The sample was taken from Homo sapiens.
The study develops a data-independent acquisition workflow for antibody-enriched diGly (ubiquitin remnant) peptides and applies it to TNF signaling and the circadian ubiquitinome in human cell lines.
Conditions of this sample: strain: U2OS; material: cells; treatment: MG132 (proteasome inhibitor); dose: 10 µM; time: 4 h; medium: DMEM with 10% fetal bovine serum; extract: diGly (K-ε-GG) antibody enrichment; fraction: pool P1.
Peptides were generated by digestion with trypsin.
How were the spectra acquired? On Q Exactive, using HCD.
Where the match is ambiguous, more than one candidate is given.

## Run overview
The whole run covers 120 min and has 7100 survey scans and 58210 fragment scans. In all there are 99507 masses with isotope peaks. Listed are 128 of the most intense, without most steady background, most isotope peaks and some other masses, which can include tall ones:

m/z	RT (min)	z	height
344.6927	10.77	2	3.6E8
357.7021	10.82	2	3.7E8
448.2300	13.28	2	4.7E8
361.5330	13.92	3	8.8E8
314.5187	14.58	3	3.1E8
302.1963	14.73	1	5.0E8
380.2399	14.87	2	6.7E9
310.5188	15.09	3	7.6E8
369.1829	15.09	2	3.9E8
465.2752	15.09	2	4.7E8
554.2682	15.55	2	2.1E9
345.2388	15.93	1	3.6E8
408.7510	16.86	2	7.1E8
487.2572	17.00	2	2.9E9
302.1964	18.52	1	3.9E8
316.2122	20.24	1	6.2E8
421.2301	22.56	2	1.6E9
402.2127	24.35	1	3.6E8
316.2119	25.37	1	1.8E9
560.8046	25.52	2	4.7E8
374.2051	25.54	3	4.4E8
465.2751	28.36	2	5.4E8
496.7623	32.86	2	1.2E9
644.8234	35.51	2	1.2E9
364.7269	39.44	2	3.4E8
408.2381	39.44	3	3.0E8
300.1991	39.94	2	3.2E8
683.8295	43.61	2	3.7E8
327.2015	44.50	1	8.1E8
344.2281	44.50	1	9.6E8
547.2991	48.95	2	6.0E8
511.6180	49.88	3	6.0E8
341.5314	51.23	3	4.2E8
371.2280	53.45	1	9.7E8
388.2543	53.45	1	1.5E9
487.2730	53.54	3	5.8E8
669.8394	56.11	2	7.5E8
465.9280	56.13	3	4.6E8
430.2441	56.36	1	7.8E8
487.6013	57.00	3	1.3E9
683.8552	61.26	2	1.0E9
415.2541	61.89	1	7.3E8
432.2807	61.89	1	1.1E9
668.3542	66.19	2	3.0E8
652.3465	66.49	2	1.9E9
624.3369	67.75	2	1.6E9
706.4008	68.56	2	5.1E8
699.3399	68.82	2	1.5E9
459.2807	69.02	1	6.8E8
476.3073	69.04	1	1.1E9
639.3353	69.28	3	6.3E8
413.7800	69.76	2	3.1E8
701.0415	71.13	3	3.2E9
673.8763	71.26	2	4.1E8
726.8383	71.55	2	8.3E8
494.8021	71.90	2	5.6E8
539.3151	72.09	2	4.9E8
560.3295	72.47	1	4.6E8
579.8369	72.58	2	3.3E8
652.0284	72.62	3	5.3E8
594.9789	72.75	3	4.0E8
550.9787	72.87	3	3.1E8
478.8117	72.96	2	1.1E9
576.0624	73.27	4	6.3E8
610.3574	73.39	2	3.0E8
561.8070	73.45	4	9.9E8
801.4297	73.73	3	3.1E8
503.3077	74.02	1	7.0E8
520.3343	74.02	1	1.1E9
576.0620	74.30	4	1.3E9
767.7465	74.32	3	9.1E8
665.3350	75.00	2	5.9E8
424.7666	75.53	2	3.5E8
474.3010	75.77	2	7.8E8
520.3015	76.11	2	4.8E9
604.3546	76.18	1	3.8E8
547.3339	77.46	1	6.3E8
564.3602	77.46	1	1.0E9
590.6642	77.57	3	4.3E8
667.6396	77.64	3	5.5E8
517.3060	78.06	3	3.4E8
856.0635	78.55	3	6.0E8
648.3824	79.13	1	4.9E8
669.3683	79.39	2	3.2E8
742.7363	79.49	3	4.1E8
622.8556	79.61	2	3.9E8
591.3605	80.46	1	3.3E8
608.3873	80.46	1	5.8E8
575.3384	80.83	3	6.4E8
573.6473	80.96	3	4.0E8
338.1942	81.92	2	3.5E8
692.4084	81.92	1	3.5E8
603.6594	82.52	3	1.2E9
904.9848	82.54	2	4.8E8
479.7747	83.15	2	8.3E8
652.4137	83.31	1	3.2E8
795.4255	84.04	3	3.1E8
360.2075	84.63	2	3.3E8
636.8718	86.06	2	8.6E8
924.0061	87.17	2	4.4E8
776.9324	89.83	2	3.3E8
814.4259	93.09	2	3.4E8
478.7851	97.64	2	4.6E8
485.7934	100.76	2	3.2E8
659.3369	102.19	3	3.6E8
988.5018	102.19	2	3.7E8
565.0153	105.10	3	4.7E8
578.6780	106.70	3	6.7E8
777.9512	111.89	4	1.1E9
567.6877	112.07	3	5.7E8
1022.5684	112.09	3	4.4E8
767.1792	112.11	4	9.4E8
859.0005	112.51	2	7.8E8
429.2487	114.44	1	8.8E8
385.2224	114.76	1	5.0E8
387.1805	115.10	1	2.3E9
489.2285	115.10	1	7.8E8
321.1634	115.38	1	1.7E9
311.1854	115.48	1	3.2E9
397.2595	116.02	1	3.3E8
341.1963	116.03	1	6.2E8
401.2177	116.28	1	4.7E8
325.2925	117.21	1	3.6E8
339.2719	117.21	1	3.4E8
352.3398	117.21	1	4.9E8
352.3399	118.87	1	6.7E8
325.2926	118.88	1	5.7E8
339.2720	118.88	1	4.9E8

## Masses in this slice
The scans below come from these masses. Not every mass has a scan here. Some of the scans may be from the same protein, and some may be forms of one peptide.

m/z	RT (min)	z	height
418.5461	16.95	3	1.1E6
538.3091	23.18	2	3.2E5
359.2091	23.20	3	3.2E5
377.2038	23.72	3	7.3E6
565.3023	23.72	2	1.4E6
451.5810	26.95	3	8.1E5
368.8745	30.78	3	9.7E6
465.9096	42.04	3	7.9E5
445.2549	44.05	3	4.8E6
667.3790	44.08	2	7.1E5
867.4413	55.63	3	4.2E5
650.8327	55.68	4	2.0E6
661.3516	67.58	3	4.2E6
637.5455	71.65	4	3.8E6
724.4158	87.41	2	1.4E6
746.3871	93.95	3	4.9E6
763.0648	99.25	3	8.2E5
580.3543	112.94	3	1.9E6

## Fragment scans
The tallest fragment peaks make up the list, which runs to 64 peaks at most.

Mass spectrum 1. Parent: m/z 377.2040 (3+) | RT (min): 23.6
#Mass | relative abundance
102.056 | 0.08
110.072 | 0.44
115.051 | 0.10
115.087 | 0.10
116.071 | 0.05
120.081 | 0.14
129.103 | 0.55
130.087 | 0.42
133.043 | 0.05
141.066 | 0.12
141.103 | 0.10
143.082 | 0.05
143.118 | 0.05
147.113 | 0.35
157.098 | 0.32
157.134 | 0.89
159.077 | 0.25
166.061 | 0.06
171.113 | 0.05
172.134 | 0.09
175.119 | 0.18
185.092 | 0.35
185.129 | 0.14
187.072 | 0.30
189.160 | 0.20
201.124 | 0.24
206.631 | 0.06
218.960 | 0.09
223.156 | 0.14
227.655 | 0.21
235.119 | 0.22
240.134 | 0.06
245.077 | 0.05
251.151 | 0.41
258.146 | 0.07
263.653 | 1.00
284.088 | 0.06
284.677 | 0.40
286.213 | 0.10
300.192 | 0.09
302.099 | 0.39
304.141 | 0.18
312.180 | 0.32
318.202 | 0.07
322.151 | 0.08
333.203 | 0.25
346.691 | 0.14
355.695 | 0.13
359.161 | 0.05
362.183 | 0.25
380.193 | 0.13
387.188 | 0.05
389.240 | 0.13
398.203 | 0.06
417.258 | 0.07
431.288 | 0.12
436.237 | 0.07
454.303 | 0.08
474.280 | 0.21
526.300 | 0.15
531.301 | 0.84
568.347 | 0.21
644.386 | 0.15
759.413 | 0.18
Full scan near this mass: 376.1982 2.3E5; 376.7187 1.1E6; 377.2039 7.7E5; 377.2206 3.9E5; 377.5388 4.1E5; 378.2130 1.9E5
Marked peaks:
175.119 y1
417.258 y2
474.280 y3
531.301 y4
644.386 y5
759.413 y6
185.129 b2
157.134 a2
284.088 internal-GED-H2O
302.099 internal-GED
102.056 imm. E
Best candidate: ALGEDIGGK[GG]R
Posterior probability: 99%

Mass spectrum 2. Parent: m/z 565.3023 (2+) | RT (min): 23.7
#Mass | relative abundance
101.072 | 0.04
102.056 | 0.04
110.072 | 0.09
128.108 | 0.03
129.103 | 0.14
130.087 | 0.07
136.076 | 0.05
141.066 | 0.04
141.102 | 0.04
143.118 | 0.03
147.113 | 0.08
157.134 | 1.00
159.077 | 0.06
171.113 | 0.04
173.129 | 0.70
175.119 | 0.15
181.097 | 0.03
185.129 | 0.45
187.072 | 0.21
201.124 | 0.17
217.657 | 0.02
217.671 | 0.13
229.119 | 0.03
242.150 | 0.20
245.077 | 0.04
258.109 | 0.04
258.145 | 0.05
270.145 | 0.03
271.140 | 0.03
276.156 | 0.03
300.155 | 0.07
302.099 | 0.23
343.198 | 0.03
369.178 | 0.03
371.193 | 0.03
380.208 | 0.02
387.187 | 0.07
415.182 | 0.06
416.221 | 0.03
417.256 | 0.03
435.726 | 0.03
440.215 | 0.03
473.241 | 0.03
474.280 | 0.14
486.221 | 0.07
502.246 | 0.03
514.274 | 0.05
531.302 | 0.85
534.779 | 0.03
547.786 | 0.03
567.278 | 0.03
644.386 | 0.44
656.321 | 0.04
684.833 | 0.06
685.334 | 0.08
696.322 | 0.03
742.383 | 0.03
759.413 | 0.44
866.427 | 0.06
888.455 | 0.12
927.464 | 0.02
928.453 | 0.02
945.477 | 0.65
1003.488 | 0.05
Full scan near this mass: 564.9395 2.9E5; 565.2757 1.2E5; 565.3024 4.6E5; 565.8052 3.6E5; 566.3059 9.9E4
The same neutral mass as scan 1, at another charge and at about the same time. Recurring here: that scan's b2, y1, y2, y3, y4, y5 and y6.
Marked peaks:
175.119 y1
417.256 y2
474.280 y3
531.302 y4
644.386 y5
759.413 y6
380.208 y6++
888.455 y7
945.477 y8
473.241 y8++
185.129 b2
242.150 b3
371.193 b4
486.221 b5
656.321 b7
514.274 y4-NH3
742.383 y6-NH3
435.726 y7-H2O++
927.464 y8-H2O
928.453 y8-NH3
157.134 a2
343.198 a4
143.118 internal-LG-CO
159.077 internal-GE-CO
171.113 internal-LG
187.072 internal-GE
201.124 internal-DI-CO
229.119 internal-DI
245.077 internal-ED
300.155 internal-LGE
302.099 internal-GED
415.182 internal-LGED
102.056 imm. E
Best candidate: ALGEDIGGK[GG]R
Posterior probability: 99%

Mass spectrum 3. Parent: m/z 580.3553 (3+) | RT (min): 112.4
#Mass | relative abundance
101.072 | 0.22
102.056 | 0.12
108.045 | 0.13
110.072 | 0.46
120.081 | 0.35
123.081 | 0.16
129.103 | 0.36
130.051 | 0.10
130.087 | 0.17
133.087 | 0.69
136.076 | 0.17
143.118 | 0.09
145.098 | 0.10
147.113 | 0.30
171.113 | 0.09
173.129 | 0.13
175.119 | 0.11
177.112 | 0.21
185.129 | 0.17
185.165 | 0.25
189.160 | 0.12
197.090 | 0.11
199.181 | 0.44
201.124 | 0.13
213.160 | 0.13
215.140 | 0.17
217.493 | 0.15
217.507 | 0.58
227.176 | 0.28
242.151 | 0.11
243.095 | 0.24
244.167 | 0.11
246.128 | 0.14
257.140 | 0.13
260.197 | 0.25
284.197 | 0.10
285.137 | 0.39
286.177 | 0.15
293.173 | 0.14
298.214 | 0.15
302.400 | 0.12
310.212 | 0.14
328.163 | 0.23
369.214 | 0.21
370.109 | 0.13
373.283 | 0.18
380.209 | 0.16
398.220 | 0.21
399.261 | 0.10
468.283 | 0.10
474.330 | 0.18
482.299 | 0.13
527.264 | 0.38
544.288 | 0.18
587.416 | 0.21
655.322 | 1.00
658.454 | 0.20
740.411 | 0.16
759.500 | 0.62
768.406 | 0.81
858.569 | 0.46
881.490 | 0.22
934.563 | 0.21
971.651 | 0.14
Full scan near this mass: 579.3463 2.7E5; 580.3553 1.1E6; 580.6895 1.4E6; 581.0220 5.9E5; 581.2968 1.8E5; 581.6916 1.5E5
Marked peaks:
147.113 y1
260.197 y2
373.283 y3
474.330 y4
587.416 y5
658.454 y6
759.500 y7
858.569 y8
971.651 y9
285.137 b2
398.220 b3
527.264 b4
655.322 b5
328.163 b5++
768.406 b6
881.490 b7
129.103 y1-H2O
130.087 y1-NH3
380.209 b3-H2O
257.140 a2
740.411 a6
173.129 internal-VT-CO
185.129 internal-AL
185.165 internal-LV-CO
199.181 internal-IL-CO
201.124 internal-VT
213.160 internal-LV
215.140 internal-LT
227.176 internal-IL
242.151 internal-QI
286.177 internal-TAL
399.261 internal-ALTL
101.072 imm. Q
102.056 imm. E
110.072 imm. H
120.081 imm. F
Best candidate: HFLEQILVTALTLLK
Posterior probability: 99%

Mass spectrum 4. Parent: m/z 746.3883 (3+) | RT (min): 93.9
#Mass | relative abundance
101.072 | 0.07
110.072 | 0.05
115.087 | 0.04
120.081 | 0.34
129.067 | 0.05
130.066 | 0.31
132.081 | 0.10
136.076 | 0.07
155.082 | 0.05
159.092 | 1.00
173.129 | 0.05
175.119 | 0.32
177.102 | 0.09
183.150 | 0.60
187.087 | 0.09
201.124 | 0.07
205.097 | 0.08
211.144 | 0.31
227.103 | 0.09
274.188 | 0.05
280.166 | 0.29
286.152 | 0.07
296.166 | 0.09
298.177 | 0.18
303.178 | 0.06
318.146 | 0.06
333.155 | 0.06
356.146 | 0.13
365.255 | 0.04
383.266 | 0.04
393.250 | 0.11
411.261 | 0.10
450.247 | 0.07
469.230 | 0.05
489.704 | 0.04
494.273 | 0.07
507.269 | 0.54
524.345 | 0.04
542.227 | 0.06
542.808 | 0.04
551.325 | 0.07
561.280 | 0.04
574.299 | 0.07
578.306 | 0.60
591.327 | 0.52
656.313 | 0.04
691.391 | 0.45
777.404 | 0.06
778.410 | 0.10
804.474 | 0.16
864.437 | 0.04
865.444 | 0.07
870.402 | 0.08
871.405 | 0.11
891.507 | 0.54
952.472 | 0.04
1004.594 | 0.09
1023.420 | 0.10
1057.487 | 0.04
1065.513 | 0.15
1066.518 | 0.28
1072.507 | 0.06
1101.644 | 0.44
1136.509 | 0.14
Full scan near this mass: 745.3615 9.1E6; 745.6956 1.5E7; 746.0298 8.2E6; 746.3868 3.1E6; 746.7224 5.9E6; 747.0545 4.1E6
Marked peaks:
175.119 y1
303.178 y2
450.247 y3
507.269 y4
578.306 y5
691.391 y6
804.474 y7
891.507 y8
1004.594 y9
1101.644 y10
551.325 y10++
1023.420 b8
1136.509 b9
286.152 y2-NH3
561.280 y5-NH3
542.808 y10-NH3++
1072.507 b9-CH4SO
280.166 internal-PIS-H2O
298.177 internal-PIS
333.155 internal-QGF
411.261 internal-LPIS
524.345 internal-PISLI
101.072 imm. Q
120.081 imm. F
Best candidate: GK[GG]M[Oxidation]DEQGFLPISLIAGFQR
Posterior probability: 99%

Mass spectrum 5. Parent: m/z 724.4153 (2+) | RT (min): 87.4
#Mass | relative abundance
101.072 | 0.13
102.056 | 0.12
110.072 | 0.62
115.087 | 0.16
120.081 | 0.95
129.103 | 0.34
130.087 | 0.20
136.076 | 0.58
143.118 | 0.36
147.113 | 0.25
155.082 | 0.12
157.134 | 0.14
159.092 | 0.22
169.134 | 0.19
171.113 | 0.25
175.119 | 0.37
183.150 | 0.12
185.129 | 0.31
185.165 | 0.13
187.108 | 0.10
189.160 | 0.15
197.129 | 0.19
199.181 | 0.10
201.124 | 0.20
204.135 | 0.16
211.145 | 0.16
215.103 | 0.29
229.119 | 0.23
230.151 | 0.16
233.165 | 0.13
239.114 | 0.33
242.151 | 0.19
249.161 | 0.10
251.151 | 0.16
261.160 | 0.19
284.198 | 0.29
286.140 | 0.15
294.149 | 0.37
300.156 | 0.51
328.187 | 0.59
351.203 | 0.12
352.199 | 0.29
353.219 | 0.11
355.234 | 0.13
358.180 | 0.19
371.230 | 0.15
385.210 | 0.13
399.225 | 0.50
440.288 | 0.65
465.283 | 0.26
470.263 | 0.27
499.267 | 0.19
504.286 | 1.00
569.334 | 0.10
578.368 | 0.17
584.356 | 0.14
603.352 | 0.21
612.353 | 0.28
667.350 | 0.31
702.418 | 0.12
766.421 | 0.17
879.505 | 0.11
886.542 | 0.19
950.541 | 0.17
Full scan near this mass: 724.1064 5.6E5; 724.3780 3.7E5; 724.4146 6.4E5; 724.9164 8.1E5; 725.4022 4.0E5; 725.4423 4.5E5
Marked peaks:
147.113 y1
294.149 y2
504.286 y4
667.350 y5
766.421 y6
879.505 y7
950.541 y8
215.103 b2
328.187 b3
399.225 b4
569.334 b6
129.103 y1-H2O
130.087 y1-NH3
230.151 y2-CH4SO
440.288 y4-CH4SO
603.352 y5-CH4SO
702.418 y6-CH4SO
886.542 y8-CH4SO
187.108 a2
371.230 a4
242.151 internal-AVA
284.198 internal-LAV
300.156 internal-DLA
355.234 internal-LAVA
358.180 internal-PLM[Oxidation]
136.076 imm. Y
Best candidate: VDLAVAIVYPLM[Oxidation]K
Posterior probability: 99%

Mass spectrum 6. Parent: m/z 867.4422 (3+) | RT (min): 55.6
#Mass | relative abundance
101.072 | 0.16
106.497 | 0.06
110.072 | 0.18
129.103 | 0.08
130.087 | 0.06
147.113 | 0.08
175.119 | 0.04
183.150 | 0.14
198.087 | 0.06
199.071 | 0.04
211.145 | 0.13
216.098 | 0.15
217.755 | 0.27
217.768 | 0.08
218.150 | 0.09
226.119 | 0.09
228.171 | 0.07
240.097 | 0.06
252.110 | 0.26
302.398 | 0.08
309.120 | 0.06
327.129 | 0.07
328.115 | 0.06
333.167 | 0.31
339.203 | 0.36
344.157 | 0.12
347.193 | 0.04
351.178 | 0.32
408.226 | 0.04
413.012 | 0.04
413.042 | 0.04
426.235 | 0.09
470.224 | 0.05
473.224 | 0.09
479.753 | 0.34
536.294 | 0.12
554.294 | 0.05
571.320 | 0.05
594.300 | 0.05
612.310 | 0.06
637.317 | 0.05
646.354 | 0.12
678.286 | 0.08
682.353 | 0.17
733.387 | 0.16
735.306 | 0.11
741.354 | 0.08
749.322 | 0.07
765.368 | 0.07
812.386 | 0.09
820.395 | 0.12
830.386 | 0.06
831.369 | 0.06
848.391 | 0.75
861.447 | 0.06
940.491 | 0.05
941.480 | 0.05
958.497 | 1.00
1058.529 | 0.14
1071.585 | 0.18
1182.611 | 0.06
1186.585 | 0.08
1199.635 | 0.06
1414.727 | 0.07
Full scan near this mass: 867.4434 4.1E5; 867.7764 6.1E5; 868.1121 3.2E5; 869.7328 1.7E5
Marked peaks:
147.113 y1
218.150 y2
347.193 y3
646.354 y5
733.387 y6
861.447 y7
958.497 y8
479.753 y8++
1071.585 y9
536.294 y9++
1199.635 y10
1414.727 y12
252.110 b2
351.178 b3
678.286 b6
735.306 b7
848.391 b8
473.224 b9++
1058.529 b10
1186.585 b11
637.317 b12++
765.368 b14++
129.103 y1-H2O
130.087 y1-NH3
571.320 y4-H2O
940.491 y8-H2O
941.480 y8-NH3
1182.611 y10-NH3
333.167 b3-H2O
830.386 b8-H2O
831.369 b8-NH3
820.395 a8
183.150 internal-LP-CO
198.087 internal-QS-H2O
211.145 internal-LP
216.098 internal-QS
226.119 internal-PQ
328.115 internal-PDD
339.203 internal-PLQ
344.157 internal-QSQ
426.235 internal-PLQS
554.294 internal-PLQSQ
612.310 internal-PQSGK[GG]
682.353 internal-PLQSQQ
741.354 internal-PQSGK[GG]E
101.072 imm. Q
110.072 imm. H
Best candidate: HNVPDDGLPLQSQQLPQSGK[GG]EAK
Posterior probability: 99%

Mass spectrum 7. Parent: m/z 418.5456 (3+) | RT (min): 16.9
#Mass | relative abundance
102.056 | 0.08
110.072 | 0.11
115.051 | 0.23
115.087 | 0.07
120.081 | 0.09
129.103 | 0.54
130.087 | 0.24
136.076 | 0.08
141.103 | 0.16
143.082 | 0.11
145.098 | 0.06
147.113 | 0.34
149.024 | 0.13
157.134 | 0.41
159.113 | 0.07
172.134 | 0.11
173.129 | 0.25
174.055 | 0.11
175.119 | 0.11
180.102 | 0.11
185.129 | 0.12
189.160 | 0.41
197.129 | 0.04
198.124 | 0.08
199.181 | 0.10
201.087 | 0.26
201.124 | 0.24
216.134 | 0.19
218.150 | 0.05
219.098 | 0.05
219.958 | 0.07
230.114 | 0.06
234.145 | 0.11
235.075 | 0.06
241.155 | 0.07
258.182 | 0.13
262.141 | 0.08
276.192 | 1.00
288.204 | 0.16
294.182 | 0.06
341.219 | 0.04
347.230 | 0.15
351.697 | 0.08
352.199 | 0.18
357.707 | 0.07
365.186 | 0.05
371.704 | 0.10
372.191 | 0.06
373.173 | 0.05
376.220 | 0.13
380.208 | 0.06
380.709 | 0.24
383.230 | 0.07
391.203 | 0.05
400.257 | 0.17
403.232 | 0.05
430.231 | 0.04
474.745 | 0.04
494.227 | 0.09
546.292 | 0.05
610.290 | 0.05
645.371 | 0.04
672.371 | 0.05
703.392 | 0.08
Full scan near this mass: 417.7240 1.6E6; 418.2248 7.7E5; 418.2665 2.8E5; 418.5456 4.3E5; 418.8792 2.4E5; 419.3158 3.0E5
Marked peaks:
147.113 y1
218.150 y2
365.186 y3
494.227 y4
185.129 b2
380.709 b6++
129.103 y1-H2O
130.087 y1-NH3
201.124 y2-NH3
430.231 y4-CH4SO
672.371 y5-CH4SO
371.704 b6-H2O++
372.191 b6-NH3++
157.134 a2
102.056 imm. E
Best candidate: ALM[Oxidation]SVK[GG]EM[Oxidation]AK
Posterior probability: 98%

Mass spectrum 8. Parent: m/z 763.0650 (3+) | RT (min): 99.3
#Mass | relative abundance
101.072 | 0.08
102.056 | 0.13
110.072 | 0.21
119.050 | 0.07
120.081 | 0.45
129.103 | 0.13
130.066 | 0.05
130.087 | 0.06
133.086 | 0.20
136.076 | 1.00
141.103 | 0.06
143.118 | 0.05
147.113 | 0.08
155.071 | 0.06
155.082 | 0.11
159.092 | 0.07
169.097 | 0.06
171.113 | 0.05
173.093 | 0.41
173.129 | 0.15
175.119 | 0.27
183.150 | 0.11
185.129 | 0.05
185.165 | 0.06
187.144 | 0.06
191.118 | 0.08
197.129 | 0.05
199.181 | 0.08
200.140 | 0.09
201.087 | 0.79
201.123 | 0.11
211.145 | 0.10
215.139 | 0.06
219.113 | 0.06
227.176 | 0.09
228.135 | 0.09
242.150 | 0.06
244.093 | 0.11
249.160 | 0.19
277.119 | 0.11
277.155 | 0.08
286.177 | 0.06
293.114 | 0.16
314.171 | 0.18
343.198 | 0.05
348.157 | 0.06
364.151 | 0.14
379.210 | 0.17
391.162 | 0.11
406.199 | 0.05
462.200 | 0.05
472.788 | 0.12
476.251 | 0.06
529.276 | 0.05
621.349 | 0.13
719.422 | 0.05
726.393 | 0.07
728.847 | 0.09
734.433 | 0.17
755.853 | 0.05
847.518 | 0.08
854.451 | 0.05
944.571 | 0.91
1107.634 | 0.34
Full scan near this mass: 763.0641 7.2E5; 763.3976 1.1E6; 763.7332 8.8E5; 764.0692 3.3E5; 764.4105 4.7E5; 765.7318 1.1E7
Marked peaks:
175.119 y1
379.210 y3
621.349 y4
734.433 y5
847.518 y6
944.571 y7
472.788 y7++
1107.634 y8
201.087 b2
314.171 b3
173.093 a2
286.177 a3
183.150 internal-PI-CO
191.118 internal-AF-CO
199.181 internal-IL-CO
200.140 internal-NI-CO
211.145 internal-PI
219.113 internal-AF
227.176 internal-IL
228.135 internal-NI
244.093 internal-EN
249.160 internal-IY-CO
277.119 internal-FE
277.155 internal-IY
293.114 internal-YE
348.157 internal-EAF
364.151 internal-YEA
391.162 internal-FEN
406.199 internal-EIY
462.200 internal-AFEN
102.056 imm. E
120.081 imm. F
136.076 imm. Y
Best candidate: AEIYEAFENIYPILK[GG]GFR
Posterior probability: 99%

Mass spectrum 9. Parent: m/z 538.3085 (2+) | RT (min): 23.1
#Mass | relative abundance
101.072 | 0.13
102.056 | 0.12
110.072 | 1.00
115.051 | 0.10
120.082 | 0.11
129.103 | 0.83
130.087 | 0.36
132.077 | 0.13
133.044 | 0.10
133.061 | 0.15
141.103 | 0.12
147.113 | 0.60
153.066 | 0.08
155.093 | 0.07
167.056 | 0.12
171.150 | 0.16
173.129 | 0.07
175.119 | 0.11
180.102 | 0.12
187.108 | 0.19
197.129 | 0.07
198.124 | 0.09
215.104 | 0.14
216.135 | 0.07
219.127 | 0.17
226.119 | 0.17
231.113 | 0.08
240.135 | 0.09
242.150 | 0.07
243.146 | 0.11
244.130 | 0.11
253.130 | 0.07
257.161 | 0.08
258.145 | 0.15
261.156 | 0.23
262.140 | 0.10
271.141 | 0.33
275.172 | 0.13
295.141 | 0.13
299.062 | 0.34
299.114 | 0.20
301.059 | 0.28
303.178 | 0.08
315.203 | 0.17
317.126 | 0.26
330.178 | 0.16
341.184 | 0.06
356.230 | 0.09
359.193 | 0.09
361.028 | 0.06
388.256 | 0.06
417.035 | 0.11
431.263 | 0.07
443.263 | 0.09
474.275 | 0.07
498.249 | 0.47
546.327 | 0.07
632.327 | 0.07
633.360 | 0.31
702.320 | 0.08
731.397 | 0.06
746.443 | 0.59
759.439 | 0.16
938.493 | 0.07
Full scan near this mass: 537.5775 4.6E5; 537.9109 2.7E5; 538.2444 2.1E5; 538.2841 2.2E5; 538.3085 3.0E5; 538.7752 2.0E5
Marked peaks:
147.113 y1
275.172 y2
388.256 y3
546.327 y5
633.360 y6
746.443 y7
330.178 b2
443.263 b3
129.103 y1-H2O
130.087 y1-NH3
257.161 y2-H2O
258.145 y2-NH3
359.193 internal-LSSA
101.072 imm. Q
Best candidate: SK[GG]LSSALQK
Posterior probability: 99%

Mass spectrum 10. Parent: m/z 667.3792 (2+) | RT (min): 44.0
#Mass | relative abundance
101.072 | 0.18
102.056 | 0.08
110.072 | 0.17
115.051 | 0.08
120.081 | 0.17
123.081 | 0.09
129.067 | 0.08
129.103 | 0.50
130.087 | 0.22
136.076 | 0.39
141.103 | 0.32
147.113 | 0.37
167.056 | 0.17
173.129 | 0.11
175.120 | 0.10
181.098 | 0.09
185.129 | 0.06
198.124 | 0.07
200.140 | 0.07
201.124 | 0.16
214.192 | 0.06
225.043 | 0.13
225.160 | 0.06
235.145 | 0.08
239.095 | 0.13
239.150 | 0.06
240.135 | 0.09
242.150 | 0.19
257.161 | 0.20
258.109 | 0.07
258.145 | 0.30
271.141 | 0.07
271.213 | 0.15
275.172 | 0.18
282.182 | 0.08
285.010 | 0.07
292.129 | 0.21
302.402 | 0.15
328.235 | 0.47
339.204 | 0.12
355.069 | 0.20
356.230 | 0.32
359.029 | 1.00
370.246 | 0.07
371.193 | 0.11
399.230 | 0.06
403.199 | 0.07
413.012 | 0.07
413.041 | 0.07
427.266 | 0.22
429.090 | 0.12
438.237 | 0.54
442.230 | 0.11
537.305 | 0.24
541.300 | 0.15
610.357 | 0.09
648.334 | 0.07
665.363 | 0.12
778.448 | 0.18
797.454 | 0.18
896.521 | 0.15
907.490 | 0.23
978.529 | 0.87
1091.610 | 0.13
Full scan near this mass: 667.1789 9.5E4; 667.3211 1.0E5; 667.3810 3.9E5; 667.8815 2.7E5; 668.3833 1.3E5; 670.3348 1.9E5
Marked peaks:
147.113 y1
275.172 y2
438.237 y3
537.305 y4
665.363 y5
778.448 y6
907.490 y7
978.529 y8
1091.610 y9
356.230 b2
427.266 b3
797.454 b6
399.230 b6++
896.521 b7
129.103 y1-H2O
130.087 y1-NH3
257.161 y2-H2O
258.145 y2-NH3
648.334 y5-NH3
339.204 b2-NH3
328.235 a2
185.129 internal-LA
242.150 internal-LQ
292.129 internal-YQ
371.193 internal-ELQ
442.230 internal-AELQ
101.072 imm. Q
102.056 imm. E
136.076 imm. Y
Best candidate: K[GG]LAELQVYQK
Posterior probability: 99%

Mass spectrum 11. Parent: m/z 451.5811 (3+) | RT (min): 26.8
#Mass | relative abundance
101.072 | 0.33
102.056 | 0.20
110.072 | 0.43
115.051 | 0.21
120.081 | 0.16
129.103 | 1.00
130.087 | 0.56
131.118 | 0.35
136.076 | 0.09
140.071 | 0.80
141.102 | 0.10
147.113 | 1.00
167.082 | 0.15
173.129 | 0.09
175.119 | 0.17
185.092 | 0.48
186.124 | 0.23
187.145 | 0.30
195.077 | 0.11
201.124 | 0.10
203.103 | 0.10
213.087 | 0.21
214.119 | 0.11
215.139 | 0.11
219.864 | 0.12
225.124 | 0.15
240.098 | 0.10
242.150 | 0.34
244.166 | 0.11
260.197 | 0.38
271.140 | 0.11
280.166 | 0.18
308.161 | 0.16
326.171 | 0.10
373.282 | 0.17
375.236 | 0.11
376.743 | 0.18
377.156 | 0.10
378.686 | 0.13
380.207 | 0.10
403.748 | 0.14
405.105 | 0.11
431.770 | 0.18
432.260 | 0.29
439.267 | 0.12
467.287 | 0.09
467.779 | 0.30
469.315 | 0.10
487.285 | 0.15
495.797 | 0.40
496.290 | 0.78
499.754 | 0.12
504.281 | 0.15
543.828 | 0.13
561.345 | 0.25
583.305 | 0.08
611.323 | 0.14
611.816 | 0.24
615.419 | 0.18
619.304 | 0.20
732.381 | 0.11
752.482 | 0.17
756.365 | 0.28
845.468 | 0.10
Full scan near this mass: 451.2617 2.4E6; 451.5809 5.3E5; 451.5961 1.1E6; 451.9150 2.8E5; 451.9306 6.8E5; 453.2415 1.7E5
Marked peaks:
175.119 y1
375.236 y3
504.281 y4
619.304 y5
756.365 y6
378.686 y6++
499.754 y7++
242.150 b2
611.323 y9-H2O++
611.816 y9-NH3++
225.124 b2-NH3
101.072 imm. Q
102.056 imm. E
110.072 imm. H
Best candidate: IQLK[GG]HDESIR
Posterior probability: 99%

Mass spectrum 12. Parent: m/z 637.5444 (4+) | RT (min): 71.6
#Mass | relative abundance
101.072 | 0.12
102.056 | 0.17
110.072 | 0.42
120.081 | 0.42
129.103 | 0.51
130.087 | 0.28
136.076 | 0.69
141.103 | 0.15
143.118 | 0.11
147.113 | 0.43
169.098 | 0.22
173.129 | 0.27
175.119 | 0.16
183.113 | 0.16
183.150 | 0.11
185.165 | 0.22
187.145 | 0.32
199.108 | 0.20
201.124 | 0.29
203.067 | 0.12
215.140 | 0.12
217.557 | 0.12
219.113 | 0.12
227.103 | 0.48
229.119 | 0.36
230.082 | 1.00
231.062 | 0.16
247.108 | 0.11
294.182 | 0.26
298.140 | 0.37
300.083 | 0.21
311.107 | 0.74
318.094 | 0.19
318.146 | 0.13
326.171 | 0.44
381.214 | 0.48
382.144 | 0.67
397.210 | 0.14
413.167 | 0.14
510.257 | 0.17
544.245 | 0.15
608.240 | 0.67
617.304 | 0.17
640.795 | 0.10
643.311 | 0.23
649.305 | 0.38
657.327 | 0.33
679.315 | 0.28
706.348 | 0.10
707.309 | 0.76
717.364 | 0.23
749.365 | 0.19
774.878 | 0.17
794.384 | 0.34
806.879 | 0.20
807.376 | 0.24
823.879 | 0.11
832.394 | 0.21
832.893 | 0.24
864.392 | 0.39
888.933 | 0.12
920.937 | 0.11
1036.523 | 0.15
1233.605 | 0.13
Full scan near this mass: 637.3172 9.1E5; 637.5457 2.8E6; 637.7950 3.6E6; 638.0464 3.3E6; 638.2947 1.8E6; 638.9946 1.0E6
Marked peaks:
147.113 y1
294.182 y2
381.214 y3
510.257 y4
657.327 y5
794.384 y6
1036.523 y7
649.305 y9++
749.365 y11++
806.879 y12++
864.392 y13++
920.937 y14++
311.107 b2
382.144 b3
608.240 b5
707.309 b6
129.103 y1-H2O
130.087 y1-NH3
1233.605 y9-CH4SO
617.304 y9-CH4SO++
640.795 y9-NH3++
717.364 y11-CH4SO++
774.878 y12-CH4SO++
832.394 y13-CH4SO++
888.933 y14-CH4SO++
247.108 b2-CH4SO
318.146 b3-CH4SO
544.245 b5-CH4SO
643.311 b6-CH4SO
679.315 a6
141.103 internal-AP-CO
169.098 internal-AP
173.129 internal-SI-CO
183.113 internal-SI-H2O
199.108 internal-PE-CO
201.124 internal-SI
203.067 internal-DS
227.103 internal-PE
229.119 internal-EV
231.062 internal-DD
298.140 internal-APE
300.083 internal-DDS-H2O
318.094 internal-DDS
326.171 internal-PEV
397.210 internal-APEV
102.056 imm. E
110.072 imm. H
120.081 imm. F
136.076 imm. Y
807.376 y12++ M+1
832.893 y13-CH4SO++ M+1
Best candidate: YM[Oxidation]APEVLDDSINM[Oxidation]K[GG]HFESFK
Posterior probability: 99%

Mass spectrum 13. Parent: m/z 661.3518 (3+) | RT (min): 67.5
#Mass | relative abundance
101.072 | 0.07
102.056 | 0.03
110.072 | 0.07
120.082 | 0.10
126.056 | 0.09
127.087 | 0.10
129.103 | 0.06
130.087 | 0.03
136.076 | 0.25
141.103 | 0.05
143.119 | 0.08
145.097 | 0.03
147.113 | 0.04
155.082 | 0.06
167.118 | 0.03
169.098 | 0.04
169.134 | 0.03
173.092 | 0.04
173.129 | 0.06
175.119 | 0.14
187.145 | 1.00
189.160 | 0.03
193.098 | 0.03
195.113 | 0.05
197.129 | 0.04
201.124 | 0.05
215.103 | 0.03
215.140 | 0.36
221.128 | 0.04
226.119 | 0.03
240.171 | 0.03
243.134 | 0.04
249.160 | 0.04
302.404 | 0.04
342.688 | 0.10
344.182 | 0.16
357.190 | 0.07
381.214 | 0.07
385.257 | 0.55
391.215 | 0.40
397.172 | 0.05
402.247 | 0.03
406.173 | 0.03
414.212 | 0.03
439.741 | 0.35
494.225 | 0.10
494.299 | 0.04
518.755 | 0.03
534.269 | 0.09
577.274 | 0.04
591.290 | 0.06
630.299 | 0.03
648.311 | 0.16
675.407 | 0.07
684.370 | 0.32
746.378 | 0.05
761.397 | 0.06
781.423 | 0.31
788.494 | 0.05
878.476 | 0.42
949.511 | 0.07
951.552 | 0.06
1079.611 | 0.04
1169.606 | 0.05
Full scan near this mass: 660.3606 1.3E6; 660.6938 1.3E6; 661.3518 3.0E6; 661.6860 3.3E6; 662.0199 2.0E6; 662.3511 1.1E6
Marked peaks:
175.119 y1
385.257 y3
684.370 y6
342.688 y6++
781.423 y7
391.215 y7++
878.476 y8
439.741 y8++
949.511 y9
1169.606 y11
215.140 b2
344.182 b3
197.129 b2-H2O
187.145 a2
141.103 internal-AP-CO
167.118 internal-PP-CO
169.098 internal-AP
195.113 internal-PP
243.134 internal-IE
357.190 internal-GGK[GG]
397.172 internal-PPSD
414.212 internal-GGK[GG]G
494.225 internal-PPPSD
534.269 internal-K[GG]GYA
102.056 imm. E
136.076 imm. Y
Best candidate: TIELGGK[GG]GYAPPPSDPLR
Posterior probability: 99%

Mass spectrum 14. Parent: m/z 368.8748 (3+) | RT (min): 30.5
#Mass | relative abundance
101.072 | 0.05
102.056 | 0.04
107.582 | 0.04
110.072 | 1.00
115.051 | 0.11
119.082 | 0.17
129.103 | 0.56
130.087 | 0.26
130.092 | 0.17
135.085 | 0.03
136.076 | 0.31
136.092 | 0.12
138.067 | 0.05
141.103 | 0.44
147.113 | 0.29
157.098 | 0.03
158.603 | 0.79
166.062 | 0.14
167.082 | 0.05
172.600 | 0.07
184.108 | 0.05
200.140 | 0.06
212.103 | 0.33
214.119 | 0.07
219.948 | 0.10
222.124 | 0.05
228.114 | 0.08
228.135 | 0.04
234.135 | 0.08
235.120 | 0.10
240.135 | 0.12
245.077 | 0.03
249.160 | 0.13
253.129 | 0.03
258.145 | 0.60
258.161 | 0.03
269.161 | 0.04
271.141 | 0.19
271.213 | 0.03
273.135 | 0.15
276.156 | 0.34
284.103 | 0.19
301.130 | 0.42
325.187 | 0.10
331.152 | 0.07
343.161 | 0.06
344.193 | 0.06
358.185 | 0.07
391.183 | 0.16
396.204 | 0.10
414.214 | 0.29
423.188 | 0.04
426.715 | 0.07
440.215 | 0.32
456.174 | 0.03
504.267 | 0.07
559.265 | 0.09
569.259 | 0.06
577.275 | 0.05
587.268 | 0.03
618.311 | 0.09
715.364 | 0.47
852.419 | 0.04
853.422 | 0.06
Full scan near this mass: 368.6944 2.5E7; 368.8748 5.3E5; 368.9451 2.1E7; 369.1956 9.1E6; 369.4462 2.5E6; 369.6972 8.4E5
Marked peaks: none
Best candidate: no peptide assigned

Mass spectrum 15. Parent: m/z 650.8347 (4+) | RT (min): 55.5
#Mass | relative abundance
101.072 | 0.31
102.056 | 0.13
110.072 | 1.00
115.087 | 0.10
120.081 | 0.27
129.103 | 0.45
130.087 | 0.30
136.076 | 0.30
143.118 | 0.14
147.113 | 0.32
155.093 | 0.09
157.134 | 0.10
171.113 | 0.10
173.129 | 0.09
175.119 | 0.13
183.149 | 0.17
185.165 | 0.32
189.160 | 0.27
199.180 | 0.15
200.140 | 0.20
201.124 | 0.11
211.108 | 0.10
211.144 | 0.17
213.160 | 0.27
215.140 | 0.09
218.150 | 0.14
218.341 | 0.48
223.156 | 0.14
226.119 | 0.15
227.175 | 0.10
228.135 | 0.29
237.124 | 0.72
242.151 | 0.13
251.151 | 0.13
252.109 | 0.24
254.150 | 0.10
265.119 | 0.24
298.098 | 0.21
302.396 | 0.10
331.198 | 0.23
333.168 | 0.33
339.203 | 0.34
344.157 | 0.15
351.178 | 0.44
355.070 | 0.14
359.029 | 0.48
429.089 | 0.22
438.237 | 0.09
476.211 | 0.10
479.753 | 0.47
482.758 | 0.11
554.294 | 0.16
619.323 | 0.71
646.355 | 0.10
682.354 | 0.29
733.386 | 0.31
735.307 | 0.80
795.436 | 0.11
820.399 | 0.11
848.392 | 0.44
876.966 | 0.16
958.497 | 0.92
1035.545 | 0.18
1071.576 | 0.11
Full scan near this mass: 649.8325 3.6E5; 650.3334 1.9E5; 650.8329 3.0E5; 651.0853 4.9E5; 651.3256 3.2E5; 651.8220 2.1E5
The same neutral mass as scan 6, in a different charge state and at about the same time. Recurring here: that scan's b8, y1, y2, y5, y6, y8, y8++ and y9.
Marked peaks:
147.113 y1
218.150 y2
646.355 y5
733.386 y6
958.497 y8
479.753 y8++
1071.576 y9
876.966 y15++
252.109 b2
351.178 b3
735.307 b7
848.392 b8
129.103 y1-H2O
130.087 y1-NH3
200.140 y2-H2O
201.124 y2-NH3
333.168 b3-H2O
820.399 a8
339.203 internal-PLQ
344.157 internal-QSQ
554.294 internal-PLQSQ
682.354 internal-PLQSQQ
101.072 imm. Q
102.056 imm. E
110.072 imm. H
Best candidate: HNVPDDGLPLQSQQLPQSGK[GG]EAK
Posterior probability: 90%

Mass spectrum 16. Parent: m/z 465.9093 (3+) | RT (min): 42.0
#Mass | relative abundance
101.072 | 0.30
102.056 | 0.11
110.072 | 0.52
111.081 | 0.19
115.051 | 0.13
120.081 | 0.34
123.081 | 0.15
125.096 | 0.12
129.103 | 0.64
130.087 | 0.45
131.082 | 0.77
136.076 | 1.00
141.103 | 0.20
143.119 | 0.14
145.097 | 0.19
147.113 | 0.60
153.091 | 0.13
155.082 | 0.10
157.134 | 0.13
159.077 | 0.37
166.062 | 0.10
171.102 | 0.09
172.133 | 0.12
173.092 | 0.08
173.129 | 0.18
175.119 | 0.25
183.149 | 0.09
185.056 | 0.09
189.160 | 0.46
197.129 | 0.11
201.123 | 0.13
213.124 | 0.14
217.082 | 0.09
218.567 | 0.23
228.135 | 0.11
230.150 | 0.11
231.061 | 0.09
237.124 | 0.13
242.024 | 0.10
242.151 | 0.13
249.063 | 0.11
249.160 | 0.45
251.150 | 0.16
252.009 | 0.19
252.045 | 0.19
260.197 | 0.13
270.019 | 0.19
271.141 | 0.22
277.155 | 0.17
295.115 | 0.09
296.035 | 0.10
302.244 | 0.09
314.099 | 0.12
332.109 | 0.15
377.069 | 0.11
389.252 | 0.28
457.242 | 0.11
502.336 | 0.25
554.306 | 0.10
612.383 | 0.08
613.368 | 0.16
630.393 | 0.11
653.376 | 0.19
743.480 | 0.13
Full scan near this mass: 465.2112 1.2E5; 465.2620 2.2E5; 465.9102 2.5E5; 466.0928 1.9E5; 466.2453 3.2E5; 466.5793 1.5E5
Marked peaks:
147.113 y1
389.252 y2
502.336 y3
630.393 y4
743.480 y5
159.077 b2
129.103 y1-H2O
130.087 y1-NH3
612.383 y4-H2O
613.368 y4-NH3
131.082 a2
314.099 internal-DDT-H2O
332.109 internal-DDT
101.072 imm. Q
136.076 imm. Y
Best candidate: SADDTYLQLK[GG]K
Posterior probability: 99%

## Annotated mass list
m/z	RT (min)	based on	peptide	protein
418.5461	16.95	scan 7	ALM[Oxidation]SVK[GG]EM[Oxidation]AK	DDX41
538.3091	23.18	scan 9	SK[GG]LSSALQK	TFIP11
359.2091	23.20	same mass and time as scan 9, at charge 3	SK[GG]LSSALQK	TFIP11
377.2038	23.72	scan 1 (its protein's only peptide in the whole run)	ALGEDIGGK[GG]R	TMEM234 (rests on one peptide)
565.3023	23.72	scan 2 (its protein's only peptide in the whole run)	ALGEDIGGK[GG]R	TMEM234 (rests on one peptide)
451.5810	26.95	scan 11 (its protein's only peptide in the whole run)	IQLK[GG]HDESIR	SCAPER (rests on one peptide)
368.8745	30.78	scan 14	no label	-
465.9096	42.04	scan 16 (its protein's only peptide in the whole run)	SADDTYLQLK[GG]K	PLEKHA7 (rests on one peptide)
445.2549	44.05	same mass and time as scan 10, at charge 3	K[GG]LAELQVYQK	ZFYVE26
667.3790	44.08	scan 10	K[GG]LAELQVYQK	ZFYVE26
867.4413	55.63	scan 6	HNVPDDGLPLQSQQLPQSGK[GG]EAK	TFIP11
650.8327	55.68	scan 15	HNVPDDGLPLQSQQLPQSGK[GG]EAK	TFIP11
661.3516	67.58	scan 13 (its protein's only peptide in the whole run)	TIELGGK[GG]GYAPPPSDPLR	PARPBP (rests on one peptide)
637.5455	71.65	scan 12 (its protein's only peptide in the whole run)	YM[Oxidation]APEVLDDSINM[Oxidation]K[GG]HFESFK	TGFBR1 (rests on one peptide)
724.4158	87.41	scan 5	VDLAVAIVYPLM[Oxidation]K	TFIP11
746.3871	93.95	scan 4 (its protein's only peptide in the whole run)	GK[GG]M[Oxidation]DEQGFLPISLIAGFQR	LARP1B (rests on one peptide)
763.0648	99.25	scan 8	AEIYEAFENIYPILK[GG]GFR	TBP
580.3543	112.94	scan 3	HFLEQILVTALTLLK	ZFYVE26

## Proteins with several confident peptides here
- Scans 3 and 10: 2 peptides of Zinc finger FYVE domain-containing protein 26 (ZFYVE26, Q68DK2). These scans cover residues 333-347 and 1514-1523 of its 2539 residues.
- Scans 5, 6, 9 and 15: 3 peptides of Tuftelin-interacting protein 11 (TFIP11, Q9UBB9). These scans cover residues 289-311, 421-433 and 572-580 of its 837 residues.